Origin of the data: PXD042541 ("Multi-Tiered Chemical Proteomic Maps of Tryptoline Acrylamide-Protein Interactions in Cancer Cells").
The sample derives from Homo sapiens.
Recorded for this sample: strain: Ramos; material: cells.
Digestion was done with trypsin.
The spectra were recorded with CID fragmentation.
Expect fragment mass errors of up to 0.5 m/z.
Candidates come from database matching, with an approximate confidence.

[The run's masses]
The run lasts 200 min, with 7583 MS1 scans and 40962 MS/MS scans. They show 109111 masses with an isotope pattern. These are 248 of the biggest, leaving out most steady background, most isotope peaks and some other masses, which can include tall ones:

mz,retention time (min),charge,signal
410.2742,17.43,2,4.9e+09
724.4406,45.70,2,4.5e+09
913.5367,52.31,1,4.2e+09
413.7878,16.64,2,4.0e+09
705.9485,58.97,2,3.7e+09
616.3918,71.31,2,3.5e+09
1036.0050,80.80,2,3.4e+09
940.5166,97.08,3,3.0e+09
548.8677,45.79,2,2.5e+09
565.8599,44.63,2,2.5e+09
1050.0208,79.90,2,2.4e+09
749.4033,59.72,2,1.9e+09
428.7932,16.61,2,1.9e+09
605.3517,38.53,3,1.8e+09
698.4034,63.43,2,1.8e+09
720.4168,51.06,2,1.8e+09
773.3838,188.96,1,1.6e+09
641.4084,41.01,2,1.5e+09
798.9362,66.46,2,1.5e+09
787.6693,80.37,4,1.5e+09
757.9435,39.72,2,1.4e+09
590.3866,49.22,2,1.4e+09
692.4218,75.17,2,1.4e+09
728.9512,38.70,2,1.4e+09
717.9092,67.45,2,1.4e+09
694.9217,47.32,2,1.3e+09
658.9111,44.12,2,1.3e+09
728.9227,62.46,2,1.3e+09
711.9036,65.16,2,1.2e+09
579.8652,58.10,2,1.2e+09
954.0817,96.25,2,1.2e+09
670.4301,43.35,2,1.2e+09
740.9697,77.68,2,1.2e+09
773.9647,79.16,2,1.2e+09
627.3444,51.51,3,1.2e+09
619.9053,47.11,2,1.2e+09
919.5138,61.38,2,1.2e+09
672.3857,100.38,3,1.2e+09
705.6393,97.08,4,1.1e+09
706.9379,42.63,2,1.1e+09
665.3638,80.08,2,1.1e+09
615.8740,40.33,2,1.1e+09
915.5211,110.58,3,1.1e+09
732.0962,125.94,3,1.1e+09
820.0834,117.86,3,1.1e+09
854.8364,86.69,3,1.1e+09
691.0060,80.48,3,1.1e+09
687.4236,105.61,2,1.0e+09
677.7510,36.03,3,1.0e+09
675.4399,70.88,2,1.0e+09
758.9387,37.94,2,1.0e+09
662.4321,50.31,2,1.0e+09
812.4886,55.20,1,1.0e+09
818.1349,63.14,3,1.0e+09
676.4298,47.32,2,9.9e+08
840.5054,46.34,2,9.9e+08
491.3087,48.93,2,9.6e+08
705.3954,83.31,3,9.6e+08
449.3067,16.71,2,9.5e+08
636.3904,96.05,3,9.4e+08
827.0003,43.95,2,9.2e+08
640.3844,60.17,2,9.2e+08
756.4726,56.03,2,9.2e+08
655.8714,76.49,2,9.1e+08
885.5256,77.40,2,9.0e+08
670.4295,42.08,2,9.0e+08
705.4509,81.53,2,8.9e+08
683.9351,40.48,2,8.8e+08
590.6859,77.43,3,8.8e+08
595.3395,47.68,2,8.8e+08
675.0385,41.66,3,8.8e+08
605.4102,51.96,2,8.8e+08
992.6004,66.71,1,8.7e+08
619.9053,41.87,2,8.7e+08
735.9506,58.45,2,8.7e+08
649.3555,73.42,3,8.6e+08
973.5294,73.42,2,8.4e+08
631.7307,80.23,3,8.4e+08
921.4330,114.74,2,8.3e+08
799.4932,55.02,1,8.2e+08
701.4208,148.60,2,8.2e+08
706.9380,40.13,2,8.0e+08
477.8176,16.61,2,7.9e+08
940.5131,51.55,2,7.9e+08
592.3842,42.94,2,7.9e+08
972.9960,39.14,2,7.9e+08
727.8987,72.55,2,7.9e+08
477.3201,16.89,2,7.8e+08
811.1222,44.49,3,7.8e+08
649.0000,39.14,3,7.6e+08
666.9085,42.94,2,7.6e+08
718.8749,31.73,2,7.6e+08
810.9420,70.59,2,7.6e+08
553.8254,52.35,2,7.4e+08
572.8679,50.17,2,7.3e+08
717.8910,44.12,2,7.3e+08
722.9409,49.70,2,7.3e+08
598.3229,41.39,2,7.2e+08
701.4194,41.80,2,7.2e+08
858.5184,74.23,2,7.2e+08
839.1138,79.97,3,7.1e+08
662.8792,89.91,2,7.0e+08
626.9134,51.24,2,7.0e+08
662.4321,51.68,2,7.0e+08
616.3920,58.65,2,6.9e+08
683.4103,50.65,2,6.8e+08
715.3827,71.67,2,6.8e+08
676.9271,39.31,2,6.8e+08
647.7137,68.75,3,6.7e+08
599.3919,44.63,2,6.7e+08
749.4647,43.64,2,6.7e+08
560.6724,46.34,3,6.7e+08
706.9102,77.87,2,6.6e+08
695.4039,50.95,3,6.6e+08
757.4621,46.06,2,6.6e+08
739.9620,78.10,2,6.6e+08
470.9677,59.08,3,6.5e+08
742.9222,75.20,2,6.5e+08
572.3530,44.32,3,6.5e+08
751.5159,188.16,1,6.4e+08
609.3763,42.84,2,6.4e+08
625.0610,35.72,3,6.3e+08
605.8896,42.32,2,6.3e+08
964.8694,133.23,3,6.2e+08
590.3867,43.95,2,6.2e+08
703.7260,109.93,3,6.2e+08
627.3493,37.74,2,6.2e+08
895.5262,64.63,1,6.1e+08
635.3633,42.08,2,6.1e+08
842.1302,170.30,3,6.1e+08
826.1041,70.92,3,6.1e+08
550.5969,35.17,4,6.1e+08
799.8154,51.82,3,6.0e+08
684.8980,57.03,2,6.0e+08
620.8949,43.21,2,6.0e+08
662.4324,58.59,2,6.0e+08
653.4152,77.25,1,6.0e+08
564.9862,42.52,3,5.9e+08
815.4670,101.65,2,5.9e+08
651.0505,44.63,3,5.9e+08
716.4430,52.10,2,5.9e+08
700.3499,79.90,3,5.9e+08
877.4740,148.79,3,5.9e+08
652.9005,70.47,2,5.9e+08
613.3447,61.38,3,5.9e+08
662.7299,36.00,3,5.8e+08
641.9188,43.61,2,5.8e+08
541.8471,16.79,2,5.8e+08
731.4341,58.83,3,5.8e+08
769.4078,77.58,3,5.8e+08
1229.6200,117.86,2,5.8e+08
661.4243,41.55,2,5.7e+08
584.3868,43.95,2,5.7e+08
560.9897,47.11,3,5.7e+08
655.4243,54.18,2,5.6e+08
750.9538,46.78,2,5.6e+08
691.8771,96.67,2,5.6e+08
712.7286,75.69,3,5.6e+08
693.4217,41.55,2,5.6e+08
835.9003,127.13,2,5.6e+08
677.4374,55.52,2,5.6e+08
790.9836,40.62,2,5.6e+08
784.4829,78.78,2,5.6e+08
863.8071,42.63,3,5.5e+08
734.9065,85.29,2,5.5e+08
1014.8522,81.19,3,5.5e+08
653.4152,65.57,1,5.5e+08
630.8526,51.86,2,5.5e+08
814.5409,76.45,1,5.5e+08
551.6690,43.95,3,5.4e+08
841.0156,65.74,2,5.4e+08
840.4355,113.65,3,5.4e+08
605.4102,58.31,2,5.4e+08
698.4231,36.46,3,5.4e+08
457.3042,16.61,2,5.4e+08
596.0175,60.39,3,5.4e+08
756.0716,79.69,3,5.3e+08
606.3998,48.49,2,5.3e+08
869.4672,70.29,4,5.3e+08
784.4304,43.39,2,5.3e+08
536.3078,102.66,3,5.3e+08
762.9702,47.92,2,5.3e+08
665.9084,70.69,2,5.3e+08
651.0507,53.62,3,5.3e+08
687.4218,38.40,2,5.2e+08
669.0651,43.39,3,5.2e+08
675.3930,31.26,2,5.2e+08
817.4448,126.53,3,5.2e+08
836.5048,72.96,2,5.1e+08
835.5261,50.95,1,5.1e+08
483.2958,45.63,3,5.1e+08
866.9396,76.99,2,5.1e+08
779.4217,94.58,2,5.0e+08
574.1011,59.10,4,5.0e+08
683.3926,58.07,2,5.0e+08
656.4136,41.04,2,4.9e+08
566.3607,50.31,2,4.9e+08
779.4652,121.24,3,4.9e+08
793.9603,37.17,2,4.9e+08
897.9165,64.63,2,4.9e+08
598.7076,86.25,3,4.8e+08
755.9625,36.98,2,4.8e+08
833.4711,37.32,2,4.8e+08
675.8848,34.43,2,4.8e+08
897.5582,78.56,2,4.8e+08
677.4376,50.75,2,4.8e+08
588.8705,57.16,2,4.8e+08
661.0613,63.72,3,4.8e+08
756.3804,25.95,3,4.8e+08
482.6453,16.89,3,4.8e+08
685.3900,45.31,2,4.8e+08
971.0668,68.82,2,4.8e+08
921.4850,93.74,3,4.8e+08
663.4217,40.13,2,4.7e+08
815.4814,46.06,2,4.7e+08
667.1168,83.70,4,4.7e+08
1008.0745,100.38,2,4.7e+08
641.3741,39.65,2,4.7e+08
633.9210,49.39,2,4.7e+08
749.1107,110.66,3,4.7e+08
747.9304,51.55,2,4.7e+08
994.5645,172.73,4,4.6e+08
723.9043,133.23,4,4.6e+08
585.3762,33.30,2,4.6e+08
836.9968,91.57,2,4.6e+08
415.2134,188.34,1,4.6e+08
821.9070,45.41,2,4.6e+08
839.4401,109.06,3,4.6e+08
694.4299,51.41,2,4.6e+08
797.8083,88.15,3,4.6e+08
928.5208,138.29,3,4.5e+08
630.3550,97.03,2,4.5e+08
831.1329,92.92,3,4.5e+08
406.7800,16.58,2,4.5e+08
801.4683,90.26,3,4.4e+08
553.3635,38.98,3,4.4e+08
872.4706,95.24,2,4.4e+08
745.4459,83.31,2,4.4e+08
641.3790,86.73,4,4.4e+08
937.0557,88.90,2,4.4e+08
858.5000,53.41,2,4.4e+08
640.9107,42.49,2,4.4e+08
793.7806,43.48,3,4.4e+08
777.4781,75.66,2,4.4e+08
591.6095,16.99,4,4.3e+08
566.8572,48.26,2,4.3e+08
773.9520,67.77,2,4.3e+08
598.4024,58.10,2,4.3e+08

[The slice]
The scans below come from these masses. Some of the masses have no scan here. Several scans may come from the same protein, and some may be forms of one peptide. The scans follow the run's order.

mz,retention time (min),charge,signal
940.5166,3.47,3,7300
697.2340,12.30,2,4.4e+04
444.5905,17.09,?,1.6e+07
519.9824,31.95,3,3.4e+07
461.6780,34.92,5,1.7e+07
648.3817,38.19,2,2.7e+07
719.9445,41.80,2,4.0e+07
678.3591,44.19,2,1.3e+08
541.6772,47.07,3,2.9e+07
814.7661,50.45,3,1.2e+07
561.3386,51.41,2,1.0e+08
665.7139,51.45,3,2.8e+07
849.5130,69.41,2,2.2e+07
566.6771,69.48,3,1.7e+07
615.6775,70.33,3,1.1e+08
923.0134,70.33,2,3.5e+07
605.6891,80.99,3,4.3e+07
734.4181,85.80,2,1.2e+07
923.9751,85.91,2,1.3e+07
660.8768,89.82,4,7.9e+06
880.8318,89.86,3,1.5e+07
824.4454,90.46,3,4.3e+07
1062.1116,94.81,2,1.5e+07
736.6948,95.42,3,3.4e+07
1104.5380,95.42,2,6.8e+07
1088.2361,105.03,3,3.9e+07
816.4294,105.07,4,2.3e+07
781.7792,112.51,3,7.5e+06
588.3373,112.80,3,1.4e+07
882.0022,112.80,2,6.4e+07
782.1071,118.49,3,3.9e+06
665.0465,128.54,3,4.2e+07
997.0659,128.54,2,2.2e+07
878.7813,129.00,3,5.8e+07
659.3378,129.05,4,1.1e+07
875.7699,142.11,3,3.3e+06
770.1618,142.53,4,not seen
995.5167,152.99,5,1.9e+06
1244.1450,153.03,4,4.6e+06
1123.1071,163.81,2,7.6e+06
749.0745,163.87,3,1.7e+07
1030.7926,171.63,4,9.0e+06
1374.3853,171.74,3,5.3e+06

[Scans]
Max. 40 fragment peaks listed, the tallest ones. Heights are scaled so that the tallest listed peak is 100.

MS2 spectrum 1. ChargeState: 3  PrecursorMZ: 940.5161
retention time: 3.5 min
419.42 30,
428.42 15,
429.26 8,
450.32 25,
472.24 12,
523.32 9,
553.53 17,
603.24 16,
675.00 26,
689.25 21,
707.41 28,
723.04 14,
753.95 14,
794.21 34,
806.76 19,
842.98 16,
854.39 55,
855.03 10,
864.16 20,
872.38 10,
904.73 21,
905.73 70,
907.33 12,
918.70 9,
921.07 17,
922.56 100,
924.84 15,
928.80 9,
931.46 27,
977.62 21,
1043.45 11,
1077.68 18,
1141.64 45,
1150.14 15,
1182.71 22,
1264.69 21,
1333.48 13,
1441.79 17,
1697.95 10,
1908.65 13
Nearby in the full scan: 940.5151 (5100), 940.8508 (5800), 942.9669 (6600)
Peaks accounted for: no assignments
Call: no peptide assigned

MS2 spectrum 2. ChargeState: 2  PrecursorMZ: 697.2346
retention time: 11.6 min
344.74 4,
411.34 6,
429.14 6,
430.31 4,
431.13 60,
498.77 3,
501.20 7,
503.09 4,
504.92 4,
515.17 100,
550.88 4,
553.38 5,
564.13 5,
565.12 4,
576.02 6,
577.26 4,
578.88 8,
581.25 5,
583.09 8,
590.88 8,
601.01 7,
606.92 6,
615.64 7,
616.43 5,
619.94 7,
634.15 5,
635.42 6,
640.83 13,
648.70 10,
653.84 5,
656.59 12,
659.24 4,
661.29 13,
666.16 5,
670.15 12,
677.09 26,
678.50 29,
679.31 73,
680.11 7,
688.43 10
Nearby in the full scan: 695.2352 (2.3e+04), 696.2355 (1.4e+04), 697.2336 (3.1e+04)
Peaks accounted for: no assignments
Call: unassigned

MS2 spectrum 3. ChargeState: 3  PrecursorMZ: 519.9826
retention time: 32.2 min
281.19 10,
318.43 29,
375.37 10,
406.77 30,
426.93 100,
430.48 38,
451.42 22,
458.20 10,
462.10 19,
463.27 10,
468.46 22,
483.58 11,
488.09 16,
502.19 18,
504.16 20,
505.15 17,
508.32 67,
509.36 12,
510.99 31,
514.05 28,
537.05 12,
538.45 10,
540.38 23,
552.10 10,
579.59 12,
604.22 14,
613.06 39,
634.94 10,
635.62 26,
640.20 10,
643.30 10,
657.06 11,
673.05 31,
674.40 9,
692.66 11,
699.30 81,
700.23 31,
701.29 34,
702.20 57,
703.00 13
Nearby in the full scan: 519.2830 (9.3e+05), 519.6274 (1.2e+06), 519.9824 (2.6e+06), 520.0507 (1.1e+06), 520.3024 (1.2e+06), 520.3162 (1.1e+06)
Peaks accounted for: no assignments
Call: no reliable match

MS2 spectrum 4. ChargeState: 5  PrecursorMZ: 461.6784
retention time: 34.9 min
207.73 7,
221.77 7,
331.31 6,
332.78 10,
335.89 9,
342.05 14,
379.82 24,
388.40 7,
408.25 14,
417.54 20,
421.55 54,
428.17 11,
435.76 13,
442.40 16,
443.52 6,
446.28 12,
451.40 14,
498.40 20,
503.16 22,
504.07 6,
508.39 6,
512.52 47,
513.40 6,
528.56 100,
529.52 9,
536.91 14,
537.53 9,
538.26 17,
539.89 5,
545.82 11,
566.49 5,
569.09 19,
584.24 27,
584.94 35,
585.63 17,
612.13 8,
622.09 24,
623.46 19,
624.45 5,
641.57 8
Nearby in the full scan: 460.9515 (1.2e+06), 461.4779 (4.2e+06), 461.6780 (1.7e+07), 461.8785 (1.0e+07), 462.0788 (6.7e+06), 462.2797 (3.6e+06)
Peaks accounted for: 451.40 (y1+ +K[TMTpro]); 566.49 (y2+ +D); 623.46 (y3+ +G); 528.56 (y4++ +K[TMTpro]); 584.94 (y5++ +L); 641.57 (y6++ +L); 428.17 (y6+++); 622.09 (y11+++); 442.40 (b1+ +[TMTpro]-H); 221.77 (b1++); 335.89 (b3++ +LD); 512.52 (b6++ +ESH); 569.09 (b7++ +L); 379.82 (b7+++); 417.54 (b8+++ +L); 443.52 (b1+ iso1); 624.45 (y3+ iso1)
Call: [TMTpro]-HLDESHLLK[TMTpro]GDK[TMTpro] (99%)

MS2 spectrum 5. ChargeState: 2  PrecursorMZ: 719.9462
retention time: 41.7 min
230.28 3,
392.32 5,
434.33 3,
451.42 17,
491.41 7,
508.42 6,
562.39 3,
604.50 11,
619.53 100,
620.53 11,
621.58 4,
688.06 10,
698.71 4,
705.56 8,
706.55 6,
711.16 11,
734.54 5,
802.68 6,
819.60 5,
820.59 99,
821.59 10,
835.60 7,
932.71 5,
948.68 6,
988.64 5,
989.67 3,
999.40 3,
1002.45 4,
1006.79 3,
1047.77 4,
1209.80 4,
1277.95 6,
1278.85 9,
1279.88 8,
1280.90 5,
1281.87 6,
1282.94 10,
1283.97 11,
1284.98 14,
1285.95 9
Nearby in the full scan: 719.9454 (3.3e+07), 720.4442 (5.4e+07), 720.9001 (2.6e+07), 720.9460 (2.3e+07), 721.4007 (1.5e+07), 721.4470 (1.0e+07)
Peaks accounted for: 451.42 (y1+ +K[TMTpro]); 619.53 (y3+ +PA); 734.54 (y4+ +D); 835.60 (y5+ +T); 948.68 (y6+ +L); 1047.77 (y7+ +V); 392.32 (b1+ +[TMTpro]-S); 491.41 (b2+ +V); 604.50 (b3+ +L); 705.56 (b4+ +T); 820.59 (b5+ +D); 988.64 (b7+ +PA); 434.33 (y1-NH3+); 802.68 (b5-H2O+); 711.16 (precursor-H2O++); 620.53 (y3+ iso1); 821.59 (b5+ iso1); 989.67 (b7+ iso1)
Call: [TMTpro]-SVLTDPAK[TMTpro] (99%)

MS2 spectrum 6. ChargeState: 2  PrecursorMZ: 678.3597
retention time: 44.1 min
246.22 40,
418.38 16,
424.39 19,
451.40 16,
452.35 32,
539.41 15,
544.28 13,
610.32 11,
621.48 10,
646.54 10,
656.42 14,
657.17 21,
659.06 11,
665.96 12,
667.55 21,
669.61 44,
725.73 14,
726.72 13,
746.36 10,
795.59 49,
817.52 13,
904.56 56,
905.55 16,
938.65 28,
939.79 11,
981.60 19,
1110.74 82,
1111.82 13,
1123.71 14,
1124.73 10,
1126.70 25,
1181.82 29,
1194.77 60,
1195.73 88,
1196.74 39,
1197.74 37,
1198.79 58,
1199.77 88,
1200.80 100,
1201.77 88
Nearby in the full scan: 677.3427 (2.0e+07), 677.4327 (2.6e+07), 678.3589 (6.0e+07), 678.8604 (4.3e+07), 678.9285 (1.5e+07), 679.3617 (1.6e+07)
Peaks accounted for: 246.22 (y2+ +AR); 746.36 (y6+); 817.52 (y7+ +A); 904.56 (y8+ +S); 452.35 (b1+ +[TMTpro]-F); 539.41 (b2+ +S); 610.32 (b3+ +A); 667.55 (b4+ +G); 795.59 (b5+ +Q); 981.60 (b6+ +W); 1110.74 (b7+ +E); 1181.82 (b8+ +A); 544.28 (y4-NH3+); 424.39 (a1+); 669.61 (precursor-H2O++); 905.55 (y8+ iso1); 1111.82 (b7+ iso1)
Call: [TMTpro]-FSAGQWEAR (99%)

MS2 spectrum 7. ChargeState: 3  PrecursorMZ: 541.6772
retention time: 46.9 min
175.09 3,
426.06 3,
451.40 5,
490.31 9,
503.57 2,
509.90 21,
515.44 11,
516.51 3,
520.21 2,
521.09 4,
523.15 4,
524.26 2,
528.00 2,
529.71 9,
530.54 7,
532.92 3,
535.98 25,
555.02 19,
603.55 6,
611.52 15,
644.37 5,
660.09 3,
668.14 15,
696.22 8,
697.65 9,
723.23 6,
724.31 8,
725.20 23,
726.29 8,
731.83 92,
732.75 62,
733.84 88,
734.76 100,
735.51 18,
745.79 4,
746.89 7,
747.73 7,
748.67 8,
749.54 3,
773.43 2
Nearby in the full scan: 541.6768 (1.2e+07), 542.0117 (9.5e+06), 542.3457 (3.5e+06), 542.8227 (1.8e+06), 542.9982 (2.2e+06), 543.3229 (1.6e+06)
Peaks accounted for: 175.09 (y1+ +R); 515.44 (y4+ +ILN); 644.37 (y5+ +E); 773.43 (y6+ +E); 603.55 (y7++ +K[TMTpro]); 490.31 (b3++ +[TMTpro]-LK[TMTpro]E); 555.02 (b4++ +E); 611.52 (b5++ +I); 668.14 (b6++ +L); 725.20 (b7++ +N); 535.98 (precursor-H2O+++); 516.51 (y4+ iso1)
Call: [TMTpro]-LK[TMTpro]EEILNR (99%)

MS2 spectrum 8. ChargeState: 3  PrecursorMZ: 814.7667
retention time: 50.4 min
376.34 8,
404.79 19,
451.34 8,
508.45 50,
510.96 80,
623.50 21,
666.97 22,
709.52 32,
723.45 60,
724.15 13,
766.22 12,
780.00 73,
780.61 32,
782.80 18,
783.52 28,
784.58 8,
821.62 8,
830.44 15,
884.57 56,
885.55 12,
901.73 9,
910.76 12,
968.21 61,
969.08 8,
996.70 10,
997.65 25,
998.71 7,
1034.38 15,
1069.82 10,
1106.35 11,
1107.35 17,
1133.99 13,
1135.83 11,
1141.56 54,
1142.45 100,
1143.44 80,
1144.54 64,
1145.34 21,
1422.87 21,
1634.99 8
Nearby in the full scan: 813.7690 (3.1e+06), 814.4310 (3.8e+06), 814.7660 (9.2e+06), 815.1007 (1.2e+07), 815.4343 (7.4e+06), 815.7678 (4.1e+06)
Peaks accounted for: 451.34 (y1+ +K[TMTpro]); 997.65 (y3+ +NK[TMTpro]); 1422.87 (y7+); 968.21 (y11++); 510.96 (b6++); 723.45 (b10++); 996.70 (b12++ +NK[TMTpro]); 780.00 (b11++ or y8++); 998.71 (y3+ iso1)
Call: [TMTpro]-SDSC[Carbamidomethyl]EHNSSHNK[TMTpro]K[TMTpro] (30%) / none of these (70%)

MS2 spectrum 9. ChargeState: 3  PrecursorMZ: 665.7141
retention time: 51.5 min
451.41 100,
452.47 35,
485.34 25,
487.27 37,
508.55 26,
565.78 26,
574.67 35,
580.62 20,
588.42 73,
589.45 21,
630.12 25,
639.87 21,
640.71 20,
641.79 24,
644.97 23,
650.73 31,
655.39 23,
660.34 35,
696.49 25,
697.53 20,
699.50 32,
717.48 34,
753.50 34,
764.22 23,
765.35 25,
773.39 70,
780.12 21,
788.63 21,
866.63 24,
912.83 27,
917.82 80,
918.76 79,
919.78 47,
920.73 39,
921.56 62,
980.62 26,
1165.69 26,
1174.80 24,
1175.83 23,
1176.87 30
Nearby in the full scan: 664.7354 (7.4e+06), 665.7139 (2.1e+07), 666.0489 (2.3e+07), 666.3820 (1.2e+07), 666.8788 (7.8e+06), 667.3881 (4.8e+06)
Peaks accounted for: 451.41 (y1+ +K[TMTpro]); 588.42 (y2+ +H); 717.48 (y3+ +E); 508.55 (y6++ +GQI); 565.78 (y7++ +N); 650.73 (y9++ +GL); 788.63 (y11++ +IY); 696.49 (b3+ +[TMTpro]-DIY); 753.50 (b4+ +G); 866.63 (b5+ +L); 980.62 (b6+ +N); 1165.69 (b8+ +GQ); 639.87 (b9++ +I); 773.39 (b11++ +EH); 574.67 (b8-H2O++); 764.22 (b11-H2O++); 452.47 (y1+ iso1); 589.45 (y2+ iso1)
Call: [TMTpro]-DIYGLNGQIEHK[TMTpro] (99%)

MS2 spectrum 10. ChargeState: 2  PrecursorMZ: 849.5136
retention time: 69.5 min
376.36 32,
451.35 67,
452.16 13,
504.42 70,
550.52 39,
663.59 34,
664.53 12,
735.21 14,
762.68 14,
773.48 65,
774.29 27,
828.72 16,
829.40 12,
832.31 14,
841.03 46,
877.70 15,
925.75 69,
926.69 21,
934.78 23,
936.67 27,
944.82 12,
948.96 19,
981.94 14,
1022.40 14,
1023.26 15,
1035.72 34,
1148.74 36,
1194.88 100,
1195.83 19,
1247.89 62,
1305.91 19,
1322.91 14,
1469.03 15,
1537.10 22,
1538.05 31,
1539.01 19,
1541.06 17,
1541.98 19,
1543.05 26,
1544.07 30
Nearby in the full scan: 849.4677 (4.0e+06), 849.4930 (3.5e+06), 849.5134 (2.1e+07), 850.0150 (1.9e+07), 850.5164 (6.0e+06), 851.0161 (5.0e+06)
Peaks accounted for: 451.35 (y1+ +K[TMTpro]); 550.52 (y2+ +V); 663.59 (y3+ +L); 762.68 (y4+ +V); 925.75 (y5+ +Y); 1194.88 (y8+ +PGD); 1322.91 (y9+ +Q); 376.36 (b1+ +[TMTpro]-A); 504.42 (b2+ +Q); 773.48 (b5+ +PGD); 936.67 (b6+ +Y); 1035.72 (b7+ +V); 1148.74 (b8+ +L); 1247.89 (b9+ +V); 1305.91 (y9-NH3+); 452.16 (y1+ iso1); 664.53 (y3+ iso1); 774.29 (b5+ iso1); 926.69 (y5+ iso1); 1195.83 (y8+ iso1)
Call: [TMTpro]-AQPGDYVLVK[TMTpro] (99%)

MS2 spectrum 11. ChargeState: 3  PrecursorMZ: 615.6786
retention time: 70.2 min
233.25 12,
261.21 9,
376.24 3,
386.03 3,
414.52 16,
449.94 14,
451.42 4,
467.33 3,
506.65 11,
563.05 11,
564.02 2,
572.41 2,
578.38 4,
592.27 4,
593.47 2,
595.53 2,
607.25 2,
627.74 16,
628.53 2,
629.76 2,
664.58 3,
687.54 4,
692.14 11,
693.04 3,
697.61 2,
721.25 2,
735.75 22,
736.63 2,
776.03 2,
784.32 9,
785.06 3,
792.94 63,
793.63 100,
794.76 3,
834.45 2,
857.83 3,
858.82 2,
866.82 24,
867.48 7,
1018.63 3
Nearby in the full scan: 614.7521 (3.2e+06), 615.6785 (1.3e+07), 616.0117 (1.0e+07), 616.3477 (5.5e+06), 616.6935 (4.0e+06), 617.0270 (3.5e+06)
Peaks accounted for: 386.03 (y3++ +YK[TMTpro]R); 414.52 (y4++ +G); 449.94 (y5++ +A); 506.65 (y6++ +L); 563.05 (y7++ +I); 627.74 (y8++ +E); 692.14 (y9++ +E); 735.75 (y10++ +S); 792.94 (y11++ +D); 866.82 (y12++ +F); 261.21 (b2+ +IF); 376.24 (b3+ +D); 592.27 (b5+ +SE); 721.25 (b6+ +E); 834.45 (b7+ +I); 1018.63 (b9+ +LA); 233.25 (a2+); 784.32 (y11-H2O++ or y11-NH3++)
Call: IFDSEEILAGYK[TMTpro]R (99%)

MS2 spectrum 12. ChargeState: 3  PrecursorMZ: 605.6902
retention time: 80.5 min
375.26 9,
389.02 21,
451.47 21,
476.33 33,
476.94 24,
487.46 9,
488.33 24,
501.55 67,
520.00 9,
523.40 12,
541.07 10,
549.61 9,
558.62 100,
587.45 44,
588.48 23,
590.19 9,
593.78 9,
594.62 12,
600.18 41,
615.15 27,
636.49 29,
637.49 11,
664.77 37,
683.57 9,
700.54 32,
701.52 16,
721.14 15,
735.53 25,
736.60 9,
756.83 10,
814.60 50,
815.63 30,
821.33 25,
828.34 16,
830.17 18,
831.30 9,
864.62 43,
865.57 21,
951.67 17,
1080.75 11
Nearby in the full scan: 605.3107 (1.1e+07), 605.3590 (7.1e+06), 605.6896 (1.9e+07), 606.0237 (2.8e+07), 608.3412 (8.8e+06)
Peaks accounted for: 375.26 (y3+ +AER); 488.33 (y4+ +L); 587.45 (y5+ +V); 700.54 (y6+ +L); 814.60 (y7+ +N); 951.67 (y8+ +H); 476.33 (y8++); 1080.75 (y9+ +E); 541.07 (y9++); 523.40 (b2+ +[TMTpro]-AF); 636.49 (b3+ +L); 735.53 (b4+ +V); 864.62 (b5+ +E); 501.55 (b6++ +H); 558.62 (b7++ +N); 615.15 (b8++ +L); 664.77 (b9++ +V); 721.14 (b10++ +L); 756.83 (b11++ +A); 821.33 (b12++ +E); 549.61 (b7-H2O++); 637.49 (b3+ iso1); 701.52 (y6+ iso1); 736.60 (b4+ iso1); 815.63 (y7+ iso1); 865.57 (b5+ iso1)
Call: [TMTpro]-AFLVEHNLVLAER (99%)

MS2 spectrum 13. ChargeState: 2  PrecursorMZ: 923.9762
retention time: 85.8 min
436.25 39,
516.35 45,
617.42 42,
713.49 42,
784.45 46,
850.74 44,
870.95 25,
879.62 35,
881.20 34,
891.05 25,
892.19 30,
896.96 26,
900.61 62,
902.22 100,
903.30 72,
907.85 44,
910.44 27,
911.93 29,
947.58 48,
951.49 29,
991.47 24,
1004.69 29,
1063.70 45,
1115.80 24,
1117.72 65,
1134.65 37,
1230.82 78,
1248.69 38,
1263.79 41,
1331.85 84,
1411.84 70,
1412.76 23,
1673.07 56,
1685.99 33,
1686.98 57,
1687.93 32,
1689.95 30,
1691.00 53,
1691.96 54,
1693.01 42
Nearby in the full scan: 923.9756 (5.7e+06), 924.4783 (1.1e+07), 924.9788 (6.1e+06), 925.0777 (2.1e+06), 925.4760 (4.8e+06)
Peaks accounted for: 516.35 (y4+); 617.42 (y5+ +T); 900.61 (y8+ +GLI); 1063.70 (y9+ +Y); 1134.65 (y10+ +A); 1248.69 (y11+ +N); 1411.84 (y12+ +Y); 436.25 (b1+ +[TMTpro]-M); 713.49 (b3+ +YN); 784.45 (b4+ +A); 947.58 (b5+ +Y); 1004.69 (b6+ +G); 1117.72 (b7+ +L); 1230.82 (b8+ +I); 1331.85 (b9+ +T); 1673.07 (b12+ +PED); 1412.76 (y12+ iso1)
Call: [TMTpro]-MYNAYGLITPEDR (99%)

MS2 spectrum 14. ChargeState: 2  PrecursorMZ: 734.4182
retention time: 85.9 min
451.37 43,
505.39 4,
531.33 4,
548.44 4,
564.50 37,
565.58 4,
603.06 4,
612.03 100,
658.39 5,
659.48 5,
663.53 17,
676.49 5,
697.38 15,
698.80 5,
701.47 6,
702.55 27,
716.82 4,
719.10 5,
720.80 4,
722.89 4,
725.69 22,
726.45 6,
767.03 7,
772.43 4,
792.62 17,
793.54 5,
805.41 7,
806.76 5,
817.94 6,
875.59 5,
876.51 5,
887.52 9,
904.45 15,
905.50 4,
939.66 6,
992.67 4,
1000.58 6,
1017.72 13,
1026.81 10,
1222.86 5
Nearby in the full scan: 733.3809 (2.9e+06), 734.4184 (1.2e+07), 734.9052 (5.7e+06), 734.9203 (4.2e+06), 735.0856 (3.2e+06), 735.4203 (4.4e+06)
Peaks accounted for: 451.37 (y1+ +K[TMTpro]); 564.50 (y2+ +I); 663.53 (y3+ +V); 792.62 (y4+ +E); 939.66 (y5+ +F); 1026.81 (y6+ +S); 1222.86 (y8+ +PV); 612.03 (y8++); 676.49 (b6+); 805.41 (b7+ +E); 904.45 (b8+ +V); 1017.72 (b9+ +I); 658.39 (b6-H2O+); 659.48 (b6-NH3+); 887.52 (b8-NH3+); 1000.58 (b9-NH3+); 725.69 (precursor-H2O++); 565.58 (y2+ iso1); 793.54 (y4+ iso1); 905.50 (b8+ iso1)
Call: NMPVSFEVIK[TMTpro] (99%)

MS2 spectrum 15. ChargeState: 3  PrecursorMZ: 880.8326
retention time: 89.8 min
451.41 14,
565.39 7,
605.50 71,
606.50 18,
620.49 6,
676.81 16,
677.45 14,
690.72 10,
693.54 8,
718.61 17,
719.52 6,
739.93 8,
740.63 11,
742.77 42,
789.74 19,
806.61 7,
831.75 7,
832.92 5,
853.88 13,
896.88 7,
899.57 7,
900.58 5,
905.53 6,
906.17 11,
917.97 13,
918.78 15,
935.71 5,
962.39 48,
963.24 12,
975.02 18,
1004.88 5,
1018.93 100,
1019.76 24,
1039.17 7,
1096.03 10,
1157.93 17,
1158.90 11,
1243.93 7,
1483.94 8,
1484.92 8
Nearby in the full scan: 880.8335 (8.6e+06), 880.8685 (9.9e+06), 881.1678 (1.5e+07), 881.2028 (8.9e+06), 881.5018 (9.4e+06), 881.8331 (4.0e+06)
Peaks accounted for: 451.41 (y1+ +K[TMTpro]); 605.50 (y3+ +PG); 718.61 (y4+ +I); 831.75 (y5+ +I); 1157.93 (y8+ +PTQ); 1004.88 (y15++); 899.57 (b5+); 620.49 (b8++ +PEN); 676.81 (b9++ +L); 1483.94 (b10+ +M); 742.77 (b10++); 905.53 (b13++ +PTQ); 962.39 (b14++ +I); 1018.93 (b15++ +I); 1096.03 (b17++ +PG); 606.50 (y3+ iso1); 719.52 (y4+ iso1); 900.58 (b5+ iso1); 1158.90 (y8+ iso1); 1484.92 (b10+ iso1)
Call: [TMTpro]-SQIHEPENLMPTQIIPGK[TMTpro] (99%)

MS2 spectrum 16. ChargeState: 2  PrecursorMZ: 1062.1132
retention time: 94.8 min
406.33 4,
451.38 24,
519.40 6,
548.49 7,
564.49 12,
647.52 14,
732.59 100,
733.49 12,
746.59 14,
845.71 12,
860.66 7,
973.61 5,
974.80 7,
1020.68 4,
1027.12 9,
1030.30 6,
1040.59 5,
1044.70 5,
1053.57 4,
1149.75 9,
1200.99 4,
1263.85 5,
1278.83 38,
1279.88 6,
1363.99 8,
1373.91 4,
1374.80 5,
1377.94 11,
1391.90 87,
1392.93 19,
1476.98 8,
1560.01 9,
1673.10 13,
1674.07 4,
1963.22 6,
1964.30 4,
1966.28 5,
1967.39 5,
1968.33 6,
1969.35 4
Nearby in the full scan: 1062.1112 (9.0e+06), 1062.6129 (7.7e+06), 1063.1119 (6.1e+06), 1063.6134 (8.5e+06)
Peaks accounted for: 451.38 (y1+ +K[TMTpro]); 564.49 (y2+ +L); 732.59 (y4+ +PA); 845.71 (y5+ +I); 974.80 (y6+ +E); 1263.85 (y8+ +C[Carbamidomethyl]E); 1377.94 (y9+ +N); 1476.98 (y10+ +V); 406.33 (b1+ +[TMTpro]-T); 519.40 (b2+ +L); 647.52 (b3+ +Q); 746.59 (b4+ +V); 860.66 (b5+ +N); 1020.68 (b6+ +C[Carbamidomethyl]); 1149.75 (b7+ +E); 1278.83 (b8+ +E); 1391.90 (b9+ +I); 1560.01 (b11+ +PA); 1673.10 (b12+ +L); 1373.91 (b9-H2O+); 1374.80 (b9-NH3+); 733.49 (y4+ iso1); 1279.88 (b8+ iso1); 1392.93 (b9+ iso1); 1674.07 (b12+ iso1)
Call: [TMTpro]-TLQVNC[Carbamidomethyl]EEIPALK[TMTpro] (99%)

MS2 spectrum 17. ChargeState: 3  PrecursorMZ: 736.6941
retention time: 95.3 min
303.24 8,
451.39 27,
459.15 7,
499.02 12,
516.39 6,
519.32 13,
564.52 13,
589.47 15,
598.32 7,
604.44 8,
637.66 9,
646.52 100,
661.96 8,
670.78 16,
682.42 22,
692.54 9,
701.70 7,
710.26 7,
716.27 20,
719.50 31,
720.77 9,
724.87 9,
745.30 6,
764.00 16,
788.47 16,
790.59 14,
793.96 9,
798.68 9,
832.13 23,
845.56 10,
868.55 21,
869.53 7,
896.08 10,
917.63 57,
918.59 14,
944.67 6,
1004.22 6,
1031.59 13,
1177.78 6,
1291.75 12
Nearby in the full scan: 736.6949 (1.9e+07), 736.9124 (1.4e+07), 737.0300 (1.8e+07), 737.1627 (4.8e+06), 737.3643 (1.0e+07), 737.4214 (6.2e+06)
Peaks accounted for: 303.24 (y2+ +QR); 519.32 (y4+ +TD); 682.42 (y5+ +Y); 868.55 (y6+ +W); 1031.59 (y7+ +Y); 516.39 (y7++); 1291.75 (y9+ +PY); 646.52 (y9++); 745.30 (y11++ +PT); 604.44 (b3+ +[TMTpro]-EGI); 719.50 (b4+ +D); 917.63 (b6+ +PT); 1177.78 (b8+ +PY); 670.78 (b9++ +Y); 764.00 (b10++ +W); 845.56 (b11++ +Y); 896.08 (b12++ +T); 793.96 (y12-H2O++); 499.02 (b7-H2O++); 661.96 (b9-H2O++); 944.67 (b13-H2O++); 869.53 (y6+ iso1); 918.59 (b6+ iso1)
Call: [TMTpro]-EGIDPTPYYWYTDQR (99%)

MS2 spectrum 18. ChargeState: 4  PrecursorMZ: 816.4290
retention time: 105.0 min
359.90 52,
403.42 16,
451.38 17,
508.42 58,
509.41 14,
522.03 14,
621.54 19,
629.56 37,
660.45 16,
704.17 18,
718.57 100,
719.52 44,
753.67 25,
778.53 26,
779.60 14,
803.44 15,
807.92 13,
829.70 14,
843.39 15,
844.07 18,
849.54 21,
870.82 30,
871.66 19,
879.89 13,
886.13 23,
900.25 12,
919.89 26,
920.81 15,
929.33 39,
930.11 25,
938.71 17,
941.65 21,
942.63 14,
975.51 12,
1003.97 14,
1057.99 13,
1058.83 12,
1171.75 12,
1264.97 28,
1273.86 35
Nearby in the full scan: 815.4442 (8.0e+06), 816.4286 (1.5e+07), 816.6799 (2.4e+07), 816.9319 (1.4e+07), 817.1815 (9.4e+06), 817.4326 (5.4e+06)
Peaks accounted for: 451.38 (y1+ +K[TMTpro]); 508.42 (y2+ +G); 621.54 (y3+ +I); 718.57 (y4+ +P); 359.90 (y4++); 403.42 (y5++ +S); 704.17 (y11++); 753.67 (y12++ +V); 1003.97 (y17++); 778.53 (b4+); 941.65 (b5+ +Y); 522.03 (b6++ +T); 629.56 (b8++ +QS); 879.89 (b13++); 929.33 (b14++ +V); 1057.99 (b16++ +QE); 870.82 (b13-H2O++); 509.41 (y2+ iso1); 719.52 (y4+ iso1); 779.60 (b4+ iso1); 942.63 (b5+ iso1)
Call: [TMTpro]-IC[Carbamidomethyl]SIYTQSGENSLVQEGSEASPIGK[TMTpro] (90%)

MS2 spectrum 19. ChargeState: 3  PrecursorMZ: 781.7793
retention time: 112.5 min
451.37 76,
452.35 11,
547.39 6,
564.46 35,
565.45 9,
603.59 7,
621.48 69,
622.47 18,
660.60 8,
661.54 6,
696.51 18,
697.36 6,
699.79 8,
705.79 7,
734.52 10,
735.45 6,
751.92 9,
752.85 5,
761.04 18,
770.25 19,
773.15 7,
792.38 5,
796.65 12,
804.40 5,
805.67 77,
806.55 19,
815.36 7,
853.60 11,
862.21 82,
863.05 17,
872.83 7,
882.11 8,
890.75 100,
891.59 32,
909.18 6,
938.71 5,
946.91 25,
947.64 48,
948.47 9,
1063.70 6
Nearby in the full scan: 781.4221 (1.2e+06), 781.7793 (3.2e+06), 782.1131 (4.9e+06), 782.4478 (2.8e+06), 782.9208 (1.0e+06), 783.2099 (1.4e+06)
Peaks accounted for: 451.37 (y1+ +K[TMTpro]); 564.46 (y2+ +L); 621.48 (y3+ +G); 734.52 (y4+ +I); 660.60 (b3+ +[TMTpro]-ELL); 1063.70 (b7+); 770.25 (b12++); 862.21 (b14++ +AI); 890.75 (b15++ +G); 696.51 (b11-H2O++); 761.04 (b12-H2O++); 796.65 (b13-H2O++); 805.67 (y5+ or b13++); 946.91 (b16++ or y16-H2O++); 452.35 (y1+ iso1); 565.45 (y2+ iso1); 622.47 (y3+ iso1); 735.45 (y4+ iso1)
Call: [TMTpro]-ELLMNGTSSTAEAIGLK[TMTpro] (99%)

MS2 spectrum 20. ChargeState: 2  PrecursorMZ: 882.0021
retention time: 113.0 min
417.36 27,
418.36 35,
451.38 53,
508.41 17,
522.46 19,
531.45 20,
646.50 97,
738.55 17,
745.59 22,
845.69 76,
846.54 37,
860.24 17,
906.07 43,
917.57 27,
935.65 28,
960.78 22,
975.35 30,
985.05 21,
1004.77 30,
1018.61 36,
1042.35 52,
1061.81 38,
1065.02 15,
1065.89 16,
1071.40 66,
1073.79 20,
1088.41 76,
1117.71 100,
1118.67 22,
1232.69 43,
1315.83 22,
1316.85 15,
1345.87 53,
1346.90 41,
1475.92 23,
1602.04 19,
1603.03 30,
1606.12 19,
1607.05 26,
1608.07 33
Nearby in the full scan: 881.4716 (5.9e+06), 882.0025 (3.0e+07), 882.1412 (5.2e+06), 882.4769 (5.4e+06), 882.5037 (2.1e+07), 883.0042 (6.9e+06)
Peaks accounted for: 417.36 (y3+ +ELR); 917.57 (y9+); 1018.61 (y10+ +T); 1117.71 (y11+ +V); 1232.69 (y12+ +D); 1345.87 (y13+ +L); 418.36 (b1+ +[TMTpro]-L); 531.45 (b2+ +L); 646.50 (b3+ +D); 745.59 (b4+ +V); 960.78 (b7+ +TGG); 1073.79 (b8+ +L); 1475.92 (b12+); 1118.67 (y11+ iso1)
Call: [TMTpro]-LLDVTGGLGTDELR (99%)

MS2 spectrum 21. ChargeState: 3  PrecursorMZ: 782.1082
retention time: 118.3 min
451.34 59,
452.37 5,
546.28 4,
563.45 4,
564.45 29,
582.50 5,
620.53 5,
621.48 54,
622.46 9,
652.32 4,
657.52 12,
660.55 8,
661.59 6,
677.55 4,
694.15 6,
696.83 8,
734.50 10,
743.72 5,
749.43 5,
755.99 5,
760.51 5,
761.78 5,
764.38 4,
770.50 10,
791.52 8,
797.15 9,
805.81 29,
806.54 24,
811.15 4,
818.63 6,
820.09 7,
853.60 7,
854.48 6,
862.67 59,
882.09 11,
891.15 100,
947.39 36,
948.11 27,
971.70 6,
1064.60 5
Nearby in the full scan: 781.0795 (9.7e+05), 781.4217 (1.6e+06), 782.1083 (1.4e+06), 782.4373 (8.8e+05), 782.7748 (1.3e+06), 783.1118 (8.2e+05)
Relative to scan 19, this peptide measures about 0.99 Da heavier. The peaks in common include that scan's b3+, b12++, b14++, b15++, y1+, y2+, y3+ and y4+.
Peaks accounted for: 451.34 (y1+ +K[TMTpro]); 564.45 (y2+ +L); 621.48 (y3+ +G); 734.50 (y4+ +I); 660.55 (b3+ +[TMTpro]-ELL); 791.52 (b4+ +M); 1064.60 (b7+ +N[Deamidated]GT); 770.50 (b12++); 805.81 (b13++ +A); 862.67 (b14++ +I); 891.15 (b15++ +G); 947.39 (b16++ +L); 797.15 (b13-H2O++); 853.60 (b14-H2O++); 882.09 (b15-H2O++); 452.37 (y1+ iso1); 622.46 (y3+ iso1)
Call: [TMTpro]-ELLMN[Deamidated]GTSSTAEAIGLK[TMTpro] (85%) / none of these (15%)

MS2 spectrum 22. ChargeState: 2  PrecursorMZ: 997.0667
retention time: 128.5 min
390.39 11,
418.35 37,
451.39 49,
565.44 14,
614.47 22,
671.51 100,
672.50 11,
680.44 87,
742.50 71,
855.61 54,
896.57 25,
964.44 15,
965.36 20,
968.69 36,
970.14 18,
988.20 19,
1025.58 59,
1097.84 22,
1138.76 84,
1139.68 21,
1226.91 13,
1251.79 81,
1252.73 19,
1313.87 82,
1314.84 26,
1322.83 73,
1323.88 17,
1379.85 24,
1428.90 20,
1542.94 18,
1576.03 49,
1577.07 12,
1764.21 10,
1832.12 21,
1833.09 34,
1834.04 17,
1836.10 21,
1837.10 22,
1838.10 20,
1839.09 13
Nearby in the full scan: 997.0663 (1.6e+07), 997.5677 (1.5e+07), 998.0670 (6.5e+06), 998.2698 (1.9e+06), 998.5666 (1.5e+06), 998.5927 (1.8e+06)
Peaks accounted for: 451.39 (y1+ +K[TMTpro]); 614.47 (y2+ +Y); 671.51 (y3+ +G); 742.50 (y4+ +A); 855.61 (y5+ +L); 968.69 (y6+ +I); 1097.84 (y7+ +E); 1226.91 (y8+ +E); 1313.87 (y9+ +S); 1428.90 (y10+ +D); 1576.03 (y11+ +F); 418.35 (b1+ +[TMTpro]-I); 565.44 (b2+ +F); 680.44 (b3+ +D); 896.57 (b5+ +SE); 1025.58 (b6+ +E); 1138.76 (b7+ +I); 1251.79 (b8+ +L); 1322.83 (b9+ +A); 1379.85 (b10+ +G); 1542.94 (b11+ +Y); 390.39 (a1+); 988.20 (precursor-H2O++); 672.50 (y3+ iso1); 1139.68 (b7+ iso1); 1252.73 (b8+ iso1); 1314.84 (y9+ iso1); 1323.88 (b9+ iso1); 1577.07 (y11+ iso1)
Call: [TMTpro]-IFDSEEILAGYK[TMTpro] (99%)

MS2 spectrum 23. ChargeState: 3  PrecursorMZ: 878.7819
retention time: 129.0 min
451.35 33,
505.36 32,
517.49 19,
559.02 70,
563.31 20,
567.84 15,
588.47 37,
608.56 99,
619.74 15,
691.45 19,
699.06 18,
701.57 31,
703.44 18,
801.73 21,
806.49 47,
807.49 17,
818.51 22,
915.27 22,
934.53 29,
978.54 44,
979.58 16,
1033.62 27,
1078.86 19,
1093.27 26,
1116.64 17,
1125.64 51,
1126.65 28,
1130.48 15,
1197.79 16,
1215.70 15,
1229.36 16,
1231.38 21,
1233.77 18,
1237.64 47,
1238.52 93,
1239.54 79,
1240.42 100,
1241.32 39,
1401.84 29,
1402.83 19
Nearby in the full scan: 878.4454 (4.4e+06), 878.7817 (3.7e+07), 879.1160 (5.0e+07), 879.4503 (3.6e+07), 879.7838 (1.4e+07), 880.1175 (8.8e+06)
Peaks accounted for: 451.35 (y1+ +K[TMTpro]); 588.47 (y2+ +H); 703.44 (y3+ +D); 818.51 (y4+ +D); 978.54 (y5+ +C[Carbamidomethyl]); 1125.64 (y6+ +F); 563.31 (y6++); 1238.52 (y7+ +L); 1401.84 (y8+ +Y); 701.57 (y8++); 801.73 (y10++ +TV); 915.27 (y12++ +QV); 1130.48 (y15++ +EWD); 505.36 (b2+ +[TMTpro]-AE); 691.45 (b3+ +W); 806.49 (b4+ +D); 934.53 (b5+ +Q); 1033.62 (b6+ +V); 517.49 (b6++); 1233.77 (b8+ +TV); 699.06 (b9++ +Y); 1116.64 (b7-H2O+); 1215.70 (b8-H2O+); 608.56 (b8-H2O++); 567.84 (y11+++ or b7++); 807.49 (b4+ iso1); 979.58 (y5+ iso1); 1126.65 (y6+ iso1); 1239.54 (y7+ iso1); 1402.83 (y8+ iso1)
Call: [TMTpro]-AEWDQVTVYLFC[Carbamidomethyl]DDHK[TMTpro] (99%)

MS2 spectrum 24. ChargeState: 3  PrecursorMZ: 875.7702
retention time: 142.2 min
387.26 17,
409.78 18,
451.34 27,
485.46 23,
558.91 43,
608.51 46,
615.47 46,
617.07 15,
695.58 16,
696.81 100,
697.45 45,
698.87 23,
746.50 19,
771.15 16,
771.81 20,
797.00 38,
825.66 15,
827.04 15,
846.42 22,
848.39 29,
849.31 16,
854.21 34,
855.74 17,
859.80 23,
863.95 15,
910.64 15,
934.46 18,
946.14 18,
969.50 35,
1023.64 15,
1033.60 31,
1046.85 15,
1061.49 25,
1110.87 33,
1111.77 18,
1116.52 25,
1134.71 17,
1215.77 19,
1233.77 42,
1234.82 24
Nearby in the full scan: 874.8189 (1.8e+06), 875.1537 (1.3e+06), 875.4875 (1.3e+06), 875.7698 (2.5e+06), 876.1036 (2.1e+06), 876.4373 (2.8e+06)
Against scan 23, this peptide measures about 9.04 Da lighter. The peaks in common include scan 23's b5+, b6+, b8+, b9++ and y1+. Moved by the same mass, divided by the ion's charge: that scan's y5+ to 969.50, y6+ to 1116.52, y8++ to 696.81, y10++ to 797.00, y12++ to 910.64.
Peaks accounted for: 451.34 (y1+ +K[TMTpro]); 409.78 (y4++ +DDH); 969.50 (y5+ +C[Trioxidation]); 485.46 (y5++); 1116.52 (y6+ +F); 615.47 (y7++ +L); 696.81 (y8++ +Y); 797.00 (y10++ +TV); 846.42 (y11++ +V); 910.64 (y12++ +Q); 1061.49 (y14++ +WD); 934.46 (b5+); 1033.60 (b6+ +V); 1134.71 (b7+ +T); 1233.77 (b8+ +V); 698.87 (b9++ +Y); 608.51 (b8-H2O++); 746.50 (y9++ or b10-H2O++); 1234.82 (b8+ iso1)
Call: [TMTpro]-AEWDQVTVYLFC[Trioxidation]DDHK[TMTpro] (80%) / none of these (20%)

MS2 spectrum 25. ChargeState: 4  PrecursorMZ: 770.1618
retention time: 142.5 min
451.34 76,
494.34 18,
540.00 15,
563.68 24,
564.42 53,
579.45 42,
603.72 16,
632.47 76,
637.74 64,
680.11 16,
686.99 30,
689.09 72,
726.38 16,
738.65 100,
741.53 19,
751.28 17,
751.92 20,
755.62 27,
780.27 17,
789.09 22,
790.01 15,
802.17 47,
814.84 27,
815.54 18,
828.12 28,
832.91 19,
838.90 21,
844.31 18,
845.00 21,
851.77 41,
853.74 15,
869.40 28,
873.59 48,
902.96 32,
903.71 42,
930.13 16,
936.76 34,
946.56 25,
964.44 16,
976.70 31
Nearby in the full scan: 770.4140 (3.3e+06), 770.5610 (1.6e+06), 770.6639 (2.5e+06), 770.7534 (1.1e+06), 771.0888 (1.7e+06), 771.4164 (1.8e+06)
Peaks accounted for: 451.34 (y1+ +K[TMTpro]); 579.45 (y2+ +Q); 726.38 (y3+ +F); 686.99 (y9++); 802.17 (y11++ +TE); 851.77 (y12++ +V); 936.76 (y14++ +GL); 689.09 (b11++); 738.65 (b12++ +V); 789.09 (b13++ +T); 853.74 (b14++ +E); 902.96 (b15++ +V); 976.70 (b16++ +F); 680.11 (b11-H2O++)
Call: [TMTpro]-LTAGEAC[Carbamidomethyl]AQGLVTEVFPDSTFQK[TMTpro] (90%)

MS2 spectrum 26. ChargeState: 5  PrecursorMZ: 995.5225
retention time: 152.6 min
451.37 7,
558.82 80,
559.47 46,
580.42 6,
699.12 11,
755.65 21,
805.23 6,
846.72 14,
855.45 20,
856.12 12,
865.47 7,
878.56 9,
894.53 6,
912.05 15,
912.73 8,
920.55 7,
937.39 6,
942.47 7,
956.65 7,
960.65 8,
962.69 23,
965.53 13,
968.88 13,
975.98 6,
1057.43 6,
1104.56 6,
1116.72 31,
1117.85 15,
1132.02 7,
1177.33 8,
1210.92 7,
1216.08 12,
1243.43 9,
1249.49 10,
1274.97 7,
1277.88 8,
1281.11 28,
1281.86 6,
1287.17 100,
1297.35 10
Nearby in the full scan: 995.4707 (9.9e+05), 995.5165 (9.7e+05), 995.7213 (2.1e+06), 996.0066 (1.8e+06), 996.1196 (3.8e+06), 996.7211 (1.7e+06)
Peaks accounted for: 451.37 (y1+ +K[TMTpro]); 580.42 (y2+ +E); 865.47 (y5+ +GVE); 1116.72 (y8+ +PPG); 558.82 (y8++); 699.12 (b8++); 755.65 (b9++ +I); 855.45 (b11++ +TV); 912.05 (b12++ +L); 962.69 (b13++ +T); 1216.08 (b18++); 1297.35 (b19++ +Y); 1117.85 (y8+ iso1)
Call: [TMTpro]-AASK[TMTpro]DDSIITVLTGNGDYYSSGNDLTNFTDIPPGGVEEK[TMTpro] (90%)

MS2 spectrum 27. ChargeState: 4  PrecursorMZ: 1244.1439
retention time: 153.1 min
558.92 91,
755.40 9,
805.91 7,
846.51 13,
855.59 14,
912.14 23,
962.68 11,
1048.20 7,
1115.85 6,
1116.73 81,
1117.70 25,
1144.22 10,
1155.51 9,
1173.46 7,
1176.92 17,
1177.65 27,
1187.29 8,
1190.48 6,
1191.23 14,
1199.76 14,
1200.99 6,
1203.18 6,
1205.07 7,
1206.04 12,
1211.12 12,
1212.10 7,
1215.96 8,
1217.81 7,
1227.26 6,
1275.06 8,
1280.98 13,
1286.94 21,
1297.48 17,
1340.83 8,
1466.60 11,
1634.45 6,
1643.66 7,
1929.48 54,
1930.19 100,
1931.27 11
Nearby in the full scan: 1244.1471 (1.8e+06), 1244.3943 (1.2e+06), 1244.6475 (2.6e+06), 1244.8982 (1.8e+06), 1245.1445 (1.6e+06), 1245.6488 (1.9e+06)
Same neutral mass as scan 26, at another charge and at about the same time. Recurring here: scan 26's b9++, b11++, b12++, b13++, b18++, b19++, y8+ and y8++.
Peaks accounted for: 1116.73 (y8+); 558.92 (y8++); 1191.23 (y20++); 755.40 (b9++); 805.91 (b10++ +T); 855.59 (b11++ +V); 912.14 (b12++ +L); 962.68 (b13++ +T); 1048.20 (b15++ +GN); 1215.96 (b18++ +GDY); 1297.48 (b19++ +Y); 1340.83 (b20++ +S); 1634.45 (b26++); 1929.48 (b31++); 846.51 (b11-H2O++); 1117.70 (y8+ iso1)
Call: [TMTpro]-AASK[TMTpro]DDSIITVLTGNGDYYSSGNDLTNFTDIPPGGVEEK[TMTpro] (90%)

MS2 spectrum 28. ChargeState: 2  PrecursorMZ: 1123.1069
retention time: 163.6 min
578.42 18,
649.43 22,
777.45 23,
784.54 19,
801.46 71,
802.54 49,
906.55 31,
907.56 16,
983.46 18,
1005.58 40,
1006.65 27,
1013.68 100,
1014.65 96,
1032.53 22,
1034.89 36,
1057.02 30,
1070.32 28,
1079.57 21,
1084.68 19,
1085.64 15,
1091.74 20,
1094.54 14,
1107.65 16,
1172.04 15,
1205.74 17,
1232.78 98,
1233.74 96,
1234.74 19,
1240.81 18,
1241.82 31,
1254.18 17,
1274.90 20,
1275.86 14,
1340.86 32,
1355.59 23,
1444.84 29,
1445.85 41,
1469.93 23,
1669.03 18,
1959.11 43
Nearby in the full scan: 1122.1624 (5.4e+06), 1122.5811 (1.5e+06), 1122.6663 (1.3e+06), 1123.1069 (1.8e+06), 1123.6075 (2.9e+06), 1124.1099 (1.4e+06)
Peaks accounted for: 801.46 (y6+); 1013.68 (y8+ +PD); 1240.81 (y10+ +NI); 578.42 (b2+ +[TMTpro]-C[Carbamidomethyl]L); 649.43 (b3+ +A); 777.45 (b4+ +Q); 906.55 (b5+ +E); 1005.58 (b6+ +V); 1232.78 (b8+ +NI); 1444.84 (b10+ +PD); 784.54 (y6-NH3+); 1091.74 (a7+); 907.56 (b5+ iso1); 1006.65 (b6+ iso1); 1233.74 (b8+ iso1)
Call: [TMTpro]-C[Carbamidomethyl]LAQEVNIPDWIVDLR (90%)

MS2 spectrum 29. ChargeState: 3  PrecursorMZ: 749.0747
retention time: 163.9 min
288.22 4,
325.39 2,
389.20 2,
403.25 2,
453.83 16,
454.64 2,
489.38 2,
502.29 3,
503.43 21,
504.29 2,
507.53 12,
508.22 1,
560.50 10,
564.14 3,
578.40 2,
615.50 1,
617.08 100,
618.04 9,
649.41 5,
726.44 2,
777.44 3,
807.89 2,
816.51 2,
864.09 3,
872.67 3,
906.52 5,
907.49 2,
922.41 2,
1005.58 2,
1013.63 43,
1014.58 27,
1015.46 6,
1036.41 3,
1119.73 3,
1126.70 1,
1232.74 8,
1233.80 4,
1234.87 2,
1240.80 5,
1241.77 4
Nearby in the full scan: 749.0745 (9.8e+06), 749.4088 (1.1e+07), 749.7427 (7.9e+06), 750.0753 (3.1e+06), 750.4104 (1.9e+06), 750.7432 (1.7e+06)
Same neutral mass as scan 28, at another charge and at about the same time. Recurring here: that scan's b2+, b3+, b4+, b5+, b6+, b8+, y8+ and y10+.
Peaks accounted for: 288.22 (y2+ +LR); 403.25 (y3+ +D); 502.29 (y4+ +V); 1013.63 (y8+); 507.53 (y8++); 1126.70 (y9+ +I); 564.14 (y9++); 1240.80 (y10+ +N); 578.40 (b2+ +[TMTpro]-C[Carbamidomethyl]L); 649.41 (b3+ +A); 777.44 (b4+ +Q); 906.52 (b5+ +E); 453.83 (b5++); 1005.58 (b6+ +V); 503.43 (b6++); 1119.73 (b7+ +N); 1232.74 (b8+ +I); 617.08 (b8++); 872.67 (b12++); 560.50 (b7++ or b2-H2O+); 907.49 (b5+ iso1); 1014.58 (y8+ iso1); 1233.80 (b8+ iso1); 1241.77 (y10+ iso1)
Call: [TMTpro]-C[Carbamidomethyl]LAQEVNIPDWIVDLR (99%)

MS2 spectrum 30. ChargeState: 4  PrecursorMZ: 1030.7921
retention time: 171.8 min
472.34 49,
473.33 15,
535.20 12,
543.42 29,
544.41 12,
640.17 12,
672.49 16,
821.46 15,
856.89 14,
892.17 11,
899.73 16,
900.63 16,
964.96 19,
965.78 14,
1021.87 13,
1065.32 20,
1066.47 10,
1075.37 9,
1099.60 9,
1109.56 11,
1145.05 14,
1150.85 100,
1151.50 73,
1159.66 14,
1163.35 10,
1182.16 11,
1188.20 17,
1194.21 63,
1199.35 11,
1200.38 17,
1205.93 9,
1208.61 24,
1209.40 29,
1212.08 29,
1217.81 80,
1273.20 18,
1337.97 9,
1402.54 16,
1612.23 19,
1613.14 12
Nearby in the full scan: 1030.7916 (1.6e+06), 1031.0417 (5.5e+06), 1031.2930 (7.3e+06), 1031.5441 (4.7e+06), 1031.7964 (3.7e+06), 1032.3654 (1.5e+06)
Peaks accounted for: 472.34 (y4+); 543.42 (y5+ +A); 672.49 (y6+ +E); 1159.66 (y10+); 535.20 (b7++); 640.17 (b9++ +PL); 856.89 (b14++); 1208.61 (b21++); 1199.35 (b21-H2O++); 473.33 (y4+ iso1); 544.41 (y5+ iso1)
Call: [TMTpro]-LLISHEAPLTGGFASEISSTVQEEC[Carbamidomethyl]FLNLEAPISR (90%)

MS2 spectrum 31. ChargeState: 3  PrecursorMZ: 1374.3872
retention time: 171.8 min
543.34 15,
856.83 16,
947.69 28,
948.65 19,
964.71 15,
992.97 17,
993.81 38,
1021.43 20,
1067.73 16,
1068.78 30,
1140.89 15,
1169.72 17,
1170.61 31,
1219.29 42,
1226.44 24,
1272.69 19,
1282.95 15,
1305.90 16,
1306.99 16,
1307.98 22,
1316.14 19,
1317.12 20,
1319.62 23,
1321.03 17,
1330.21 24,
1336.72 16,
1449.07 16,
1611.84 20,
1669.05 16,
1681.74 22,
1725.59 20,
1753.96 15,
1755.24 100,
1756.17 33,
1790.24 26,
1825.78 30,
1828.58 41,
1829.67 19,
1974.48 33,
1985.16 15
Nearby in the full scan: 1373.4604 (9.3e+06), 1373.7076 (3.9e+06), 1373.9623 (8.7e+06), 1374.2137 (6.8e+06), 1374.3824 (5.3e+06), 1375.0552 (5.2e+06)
Peaks accounted for: 543.34 (y5+); 1319.62 (y11+); 1068.78 (b7+); 856.83 (b14++); 964.71 (b16++ +SE); 1021.43 (b17++ +I); 1336.72 (b23++)
Call: [TMTpro]-LLISHEAPLTGGFASEISSTVQEEC[Carbamidomethyl]FLNLEAPISR as its M+1 isotope (55%) / none of these (45%)

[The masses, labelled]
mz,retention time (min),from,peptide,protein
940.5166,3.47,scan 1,unlabelled,-
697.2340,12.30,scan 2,unlabelled,-
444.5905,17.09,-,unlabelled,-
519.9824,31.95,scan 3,unlabelled,-
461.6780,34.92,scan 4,[TMTpro]-HLDESHLLK[TMTpro]GDK[TMTpro],KDM3A
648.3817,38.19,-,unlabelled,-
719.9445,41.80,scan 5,[TMTpro]-SVLTDPAK[TMTpro],KDM3A
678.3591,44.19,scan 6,[TMTpro]-FSAGQWEAR,LAS1L
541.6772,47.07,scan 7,[TMTpro]-LK[TMTpro]EEILNR,CDK5RAP1
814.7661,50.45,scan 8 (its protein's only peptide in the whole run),[TMTpro]-SDSC[Carbamidomethyl]EHNSSHNK[TMTpro]K[TMTpro] (only a guess),"RGS4, if the peptide is right (rests on one peptide)"
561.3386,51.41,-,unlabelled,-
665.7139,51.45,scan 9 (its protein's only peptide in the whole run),[TMTpro]-DIYGLNGQIEHK[TMTpro],LDAH (rests on one peptide)
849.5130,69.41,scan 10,[TMTpro]-AQPGDYVLVK[TMTpro],CDK5RAP1
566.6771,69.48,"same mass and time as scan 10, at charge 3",[TMTpro]-AQPGDYVLVK[TMTpro],CDK5RAP1
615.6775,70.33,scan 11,IFDSEEILAGYK[TMTpro]R,NARS1
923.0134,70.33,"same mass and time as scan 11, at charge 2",IFDSEEILAGYK[TMTpro]R,NARS1
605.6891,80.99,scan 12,[TMTpro]-AFLVEHNLVLAER,KDM3A
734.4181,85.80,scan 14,NMPVSFEVIK[TMTpro],STAU2
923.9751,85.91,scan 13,[TMTpro]-MYNAYGLITPEDR,KDM3A
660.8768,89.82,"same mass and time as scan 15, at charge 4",[TMTpro]-SQIHEPENLMPTQIIPGK[TMTpro],KDM3A
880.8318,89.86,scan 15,[TMTpro]-SQIHEPENLMPTQIIPGK[TMTpro],KDM3A
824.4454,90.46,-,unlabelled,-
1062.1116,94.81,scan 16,[TMTpro]-TLQVNC[Carbamidomethyl]EEIPALK[TMTpro],KDM3A
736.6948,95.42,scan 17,[TMTpro]-EGIDPTPYYWYTDQR,NARS1
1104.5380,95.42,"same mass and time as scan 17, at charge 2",[TMTpro]-EGIDPTPYYWYTDQR,NARS1
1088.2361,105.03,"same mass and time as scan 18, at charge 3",[TMTpro]-IC[Carbamidomethyl]SIYTQSGENSLVQEGSEASPIGK[TMTpro],LAS1L
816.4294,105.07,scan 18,[TMTpro]-IC[Carbamidomethyl]SIYTQSGENSLVQEGSEASPIGK[TMTpro],LAS1L
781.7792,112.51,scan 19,[TMTpro]-ELLMNGTSSTAEAIGLK[TMTpro],STAU2
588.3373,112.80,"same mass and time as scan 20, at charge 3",[TMTpro]-LLDVTGGLGTDELR,LAS1L
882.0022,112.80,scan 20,[TMTpro]-LLDVTGGLGTDELR,LAS1L
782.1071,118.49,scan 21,[TMTpro]-ELLMN[Deamidated]GTSSTAEAIGLK[TMTpro],STAU2
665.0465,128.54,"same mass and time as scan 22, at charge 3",[TMTpro]-IFDSEEILAGYK[TMTpro],NARS1
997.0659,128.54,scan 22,[TMTpro]-IFDSEEILAGYK[TMTpro],NARS1
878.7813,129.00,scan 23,[TMTpro]-AEWDQVTVYLFC[Carbamidomethyl]DDHK[TMTpro],LAS1L
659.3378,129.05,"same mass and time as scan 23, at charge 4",[TMTpro]-AEWDQVTVYLFC[Carbamidomethyl]DDHK[TMTpro],LAS1L
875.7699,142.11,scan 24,[TMTpro]-AEWDQVTVYLFC[Trioxidation]DDHK[TMTpro] (uncertain),"LAS1L, if the peptide is right"
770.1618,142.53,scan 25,[TMTpro]-LTAGEAC[Carbamidomethyl]AQGLVTEVFPDSTFQK[TMTpro],ECI2
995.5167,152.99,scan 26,[TMTpro]-AASK[TMTpro]DDSIITVLTGNGDYYSSGNDLTNFTDIPPGGVEEK[TMTpro],ECI2
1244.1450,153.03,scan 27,[TMTpro]-AASK[TMTpro]DDSIITVLTGNGDYYSSGNDLTNFTDIPPGGVEEK[TMTpro],ECI2
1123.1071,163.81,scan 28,[TMTpro]-C[Carbamidomethyl]LAQEVNIPDWIVDLR,LAS1L
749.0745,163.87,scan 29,[TMTpro]-C[Carbamidomethyl]LAQEVNIPDWIVDLR,LAS1L
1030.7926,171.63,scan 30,[TMTpro]-LLISHEAPLTGGFASEISSTVQEEC[Carbamidomethyl]FLNLEAPISR,BCKDHB
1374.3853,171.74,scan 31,[TMTpro]-LLISHEAPLTGGFASEISSTVQEEC[Carbamidomethyl]FLNLEAPISR as its M+1 isotope (uncertain),"BCKDHB, if the peptide is right"

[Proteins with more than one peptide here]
- Scans 4, 5, 12, 13, 15 and 16: 6 peptides of Lysine-specific demethylase 3A (KDM3A, Q9Y4C1). These scans cover residues 87-99, 177-188, 220-232, 512-519, 712-729 and 1100-1112 of its 1321 residues.
- Scans 6, 18, 20, 23, 28 and 29: 5 peptides of Ribosomal biogenesis protein LAS1L (LAS1L, Q9Y4W2). These scans cover residues 49-64, 99-112, 140-155, 440-448 and 503-527 of its 734 residues. Scan 24 may belong here too.
- Scans 7 and 10: 2 peptides of Mitochondrial tRNA methylthiotransferase CDK5RAP1 (CDK5RAP1, Q96SZ6). These scans cover residues 188-195 and 566-575 of its 601 residues.
- Scans 11, 17 and 22: 3 peptides of Asparagine--tRNA ligase, cytoplasmic (NARS1, O43776). These scans cover residues 479-506 of its 548 residues.
- Scans 14, 19 and 21: 2 peptides of Double-stranded RNA-binding protein Staufen homolog 2 (STAU2, Q9NUL3). These scans cover residues 220-229 and 467-483 of its 570 residues.
- Scans 25, 26 and 27: 2 peptides of Enoyl-CoA delta isomerase 2 (ECI2, O75521). These scans cover residues 178-216 and 306-328 of its 394 residues.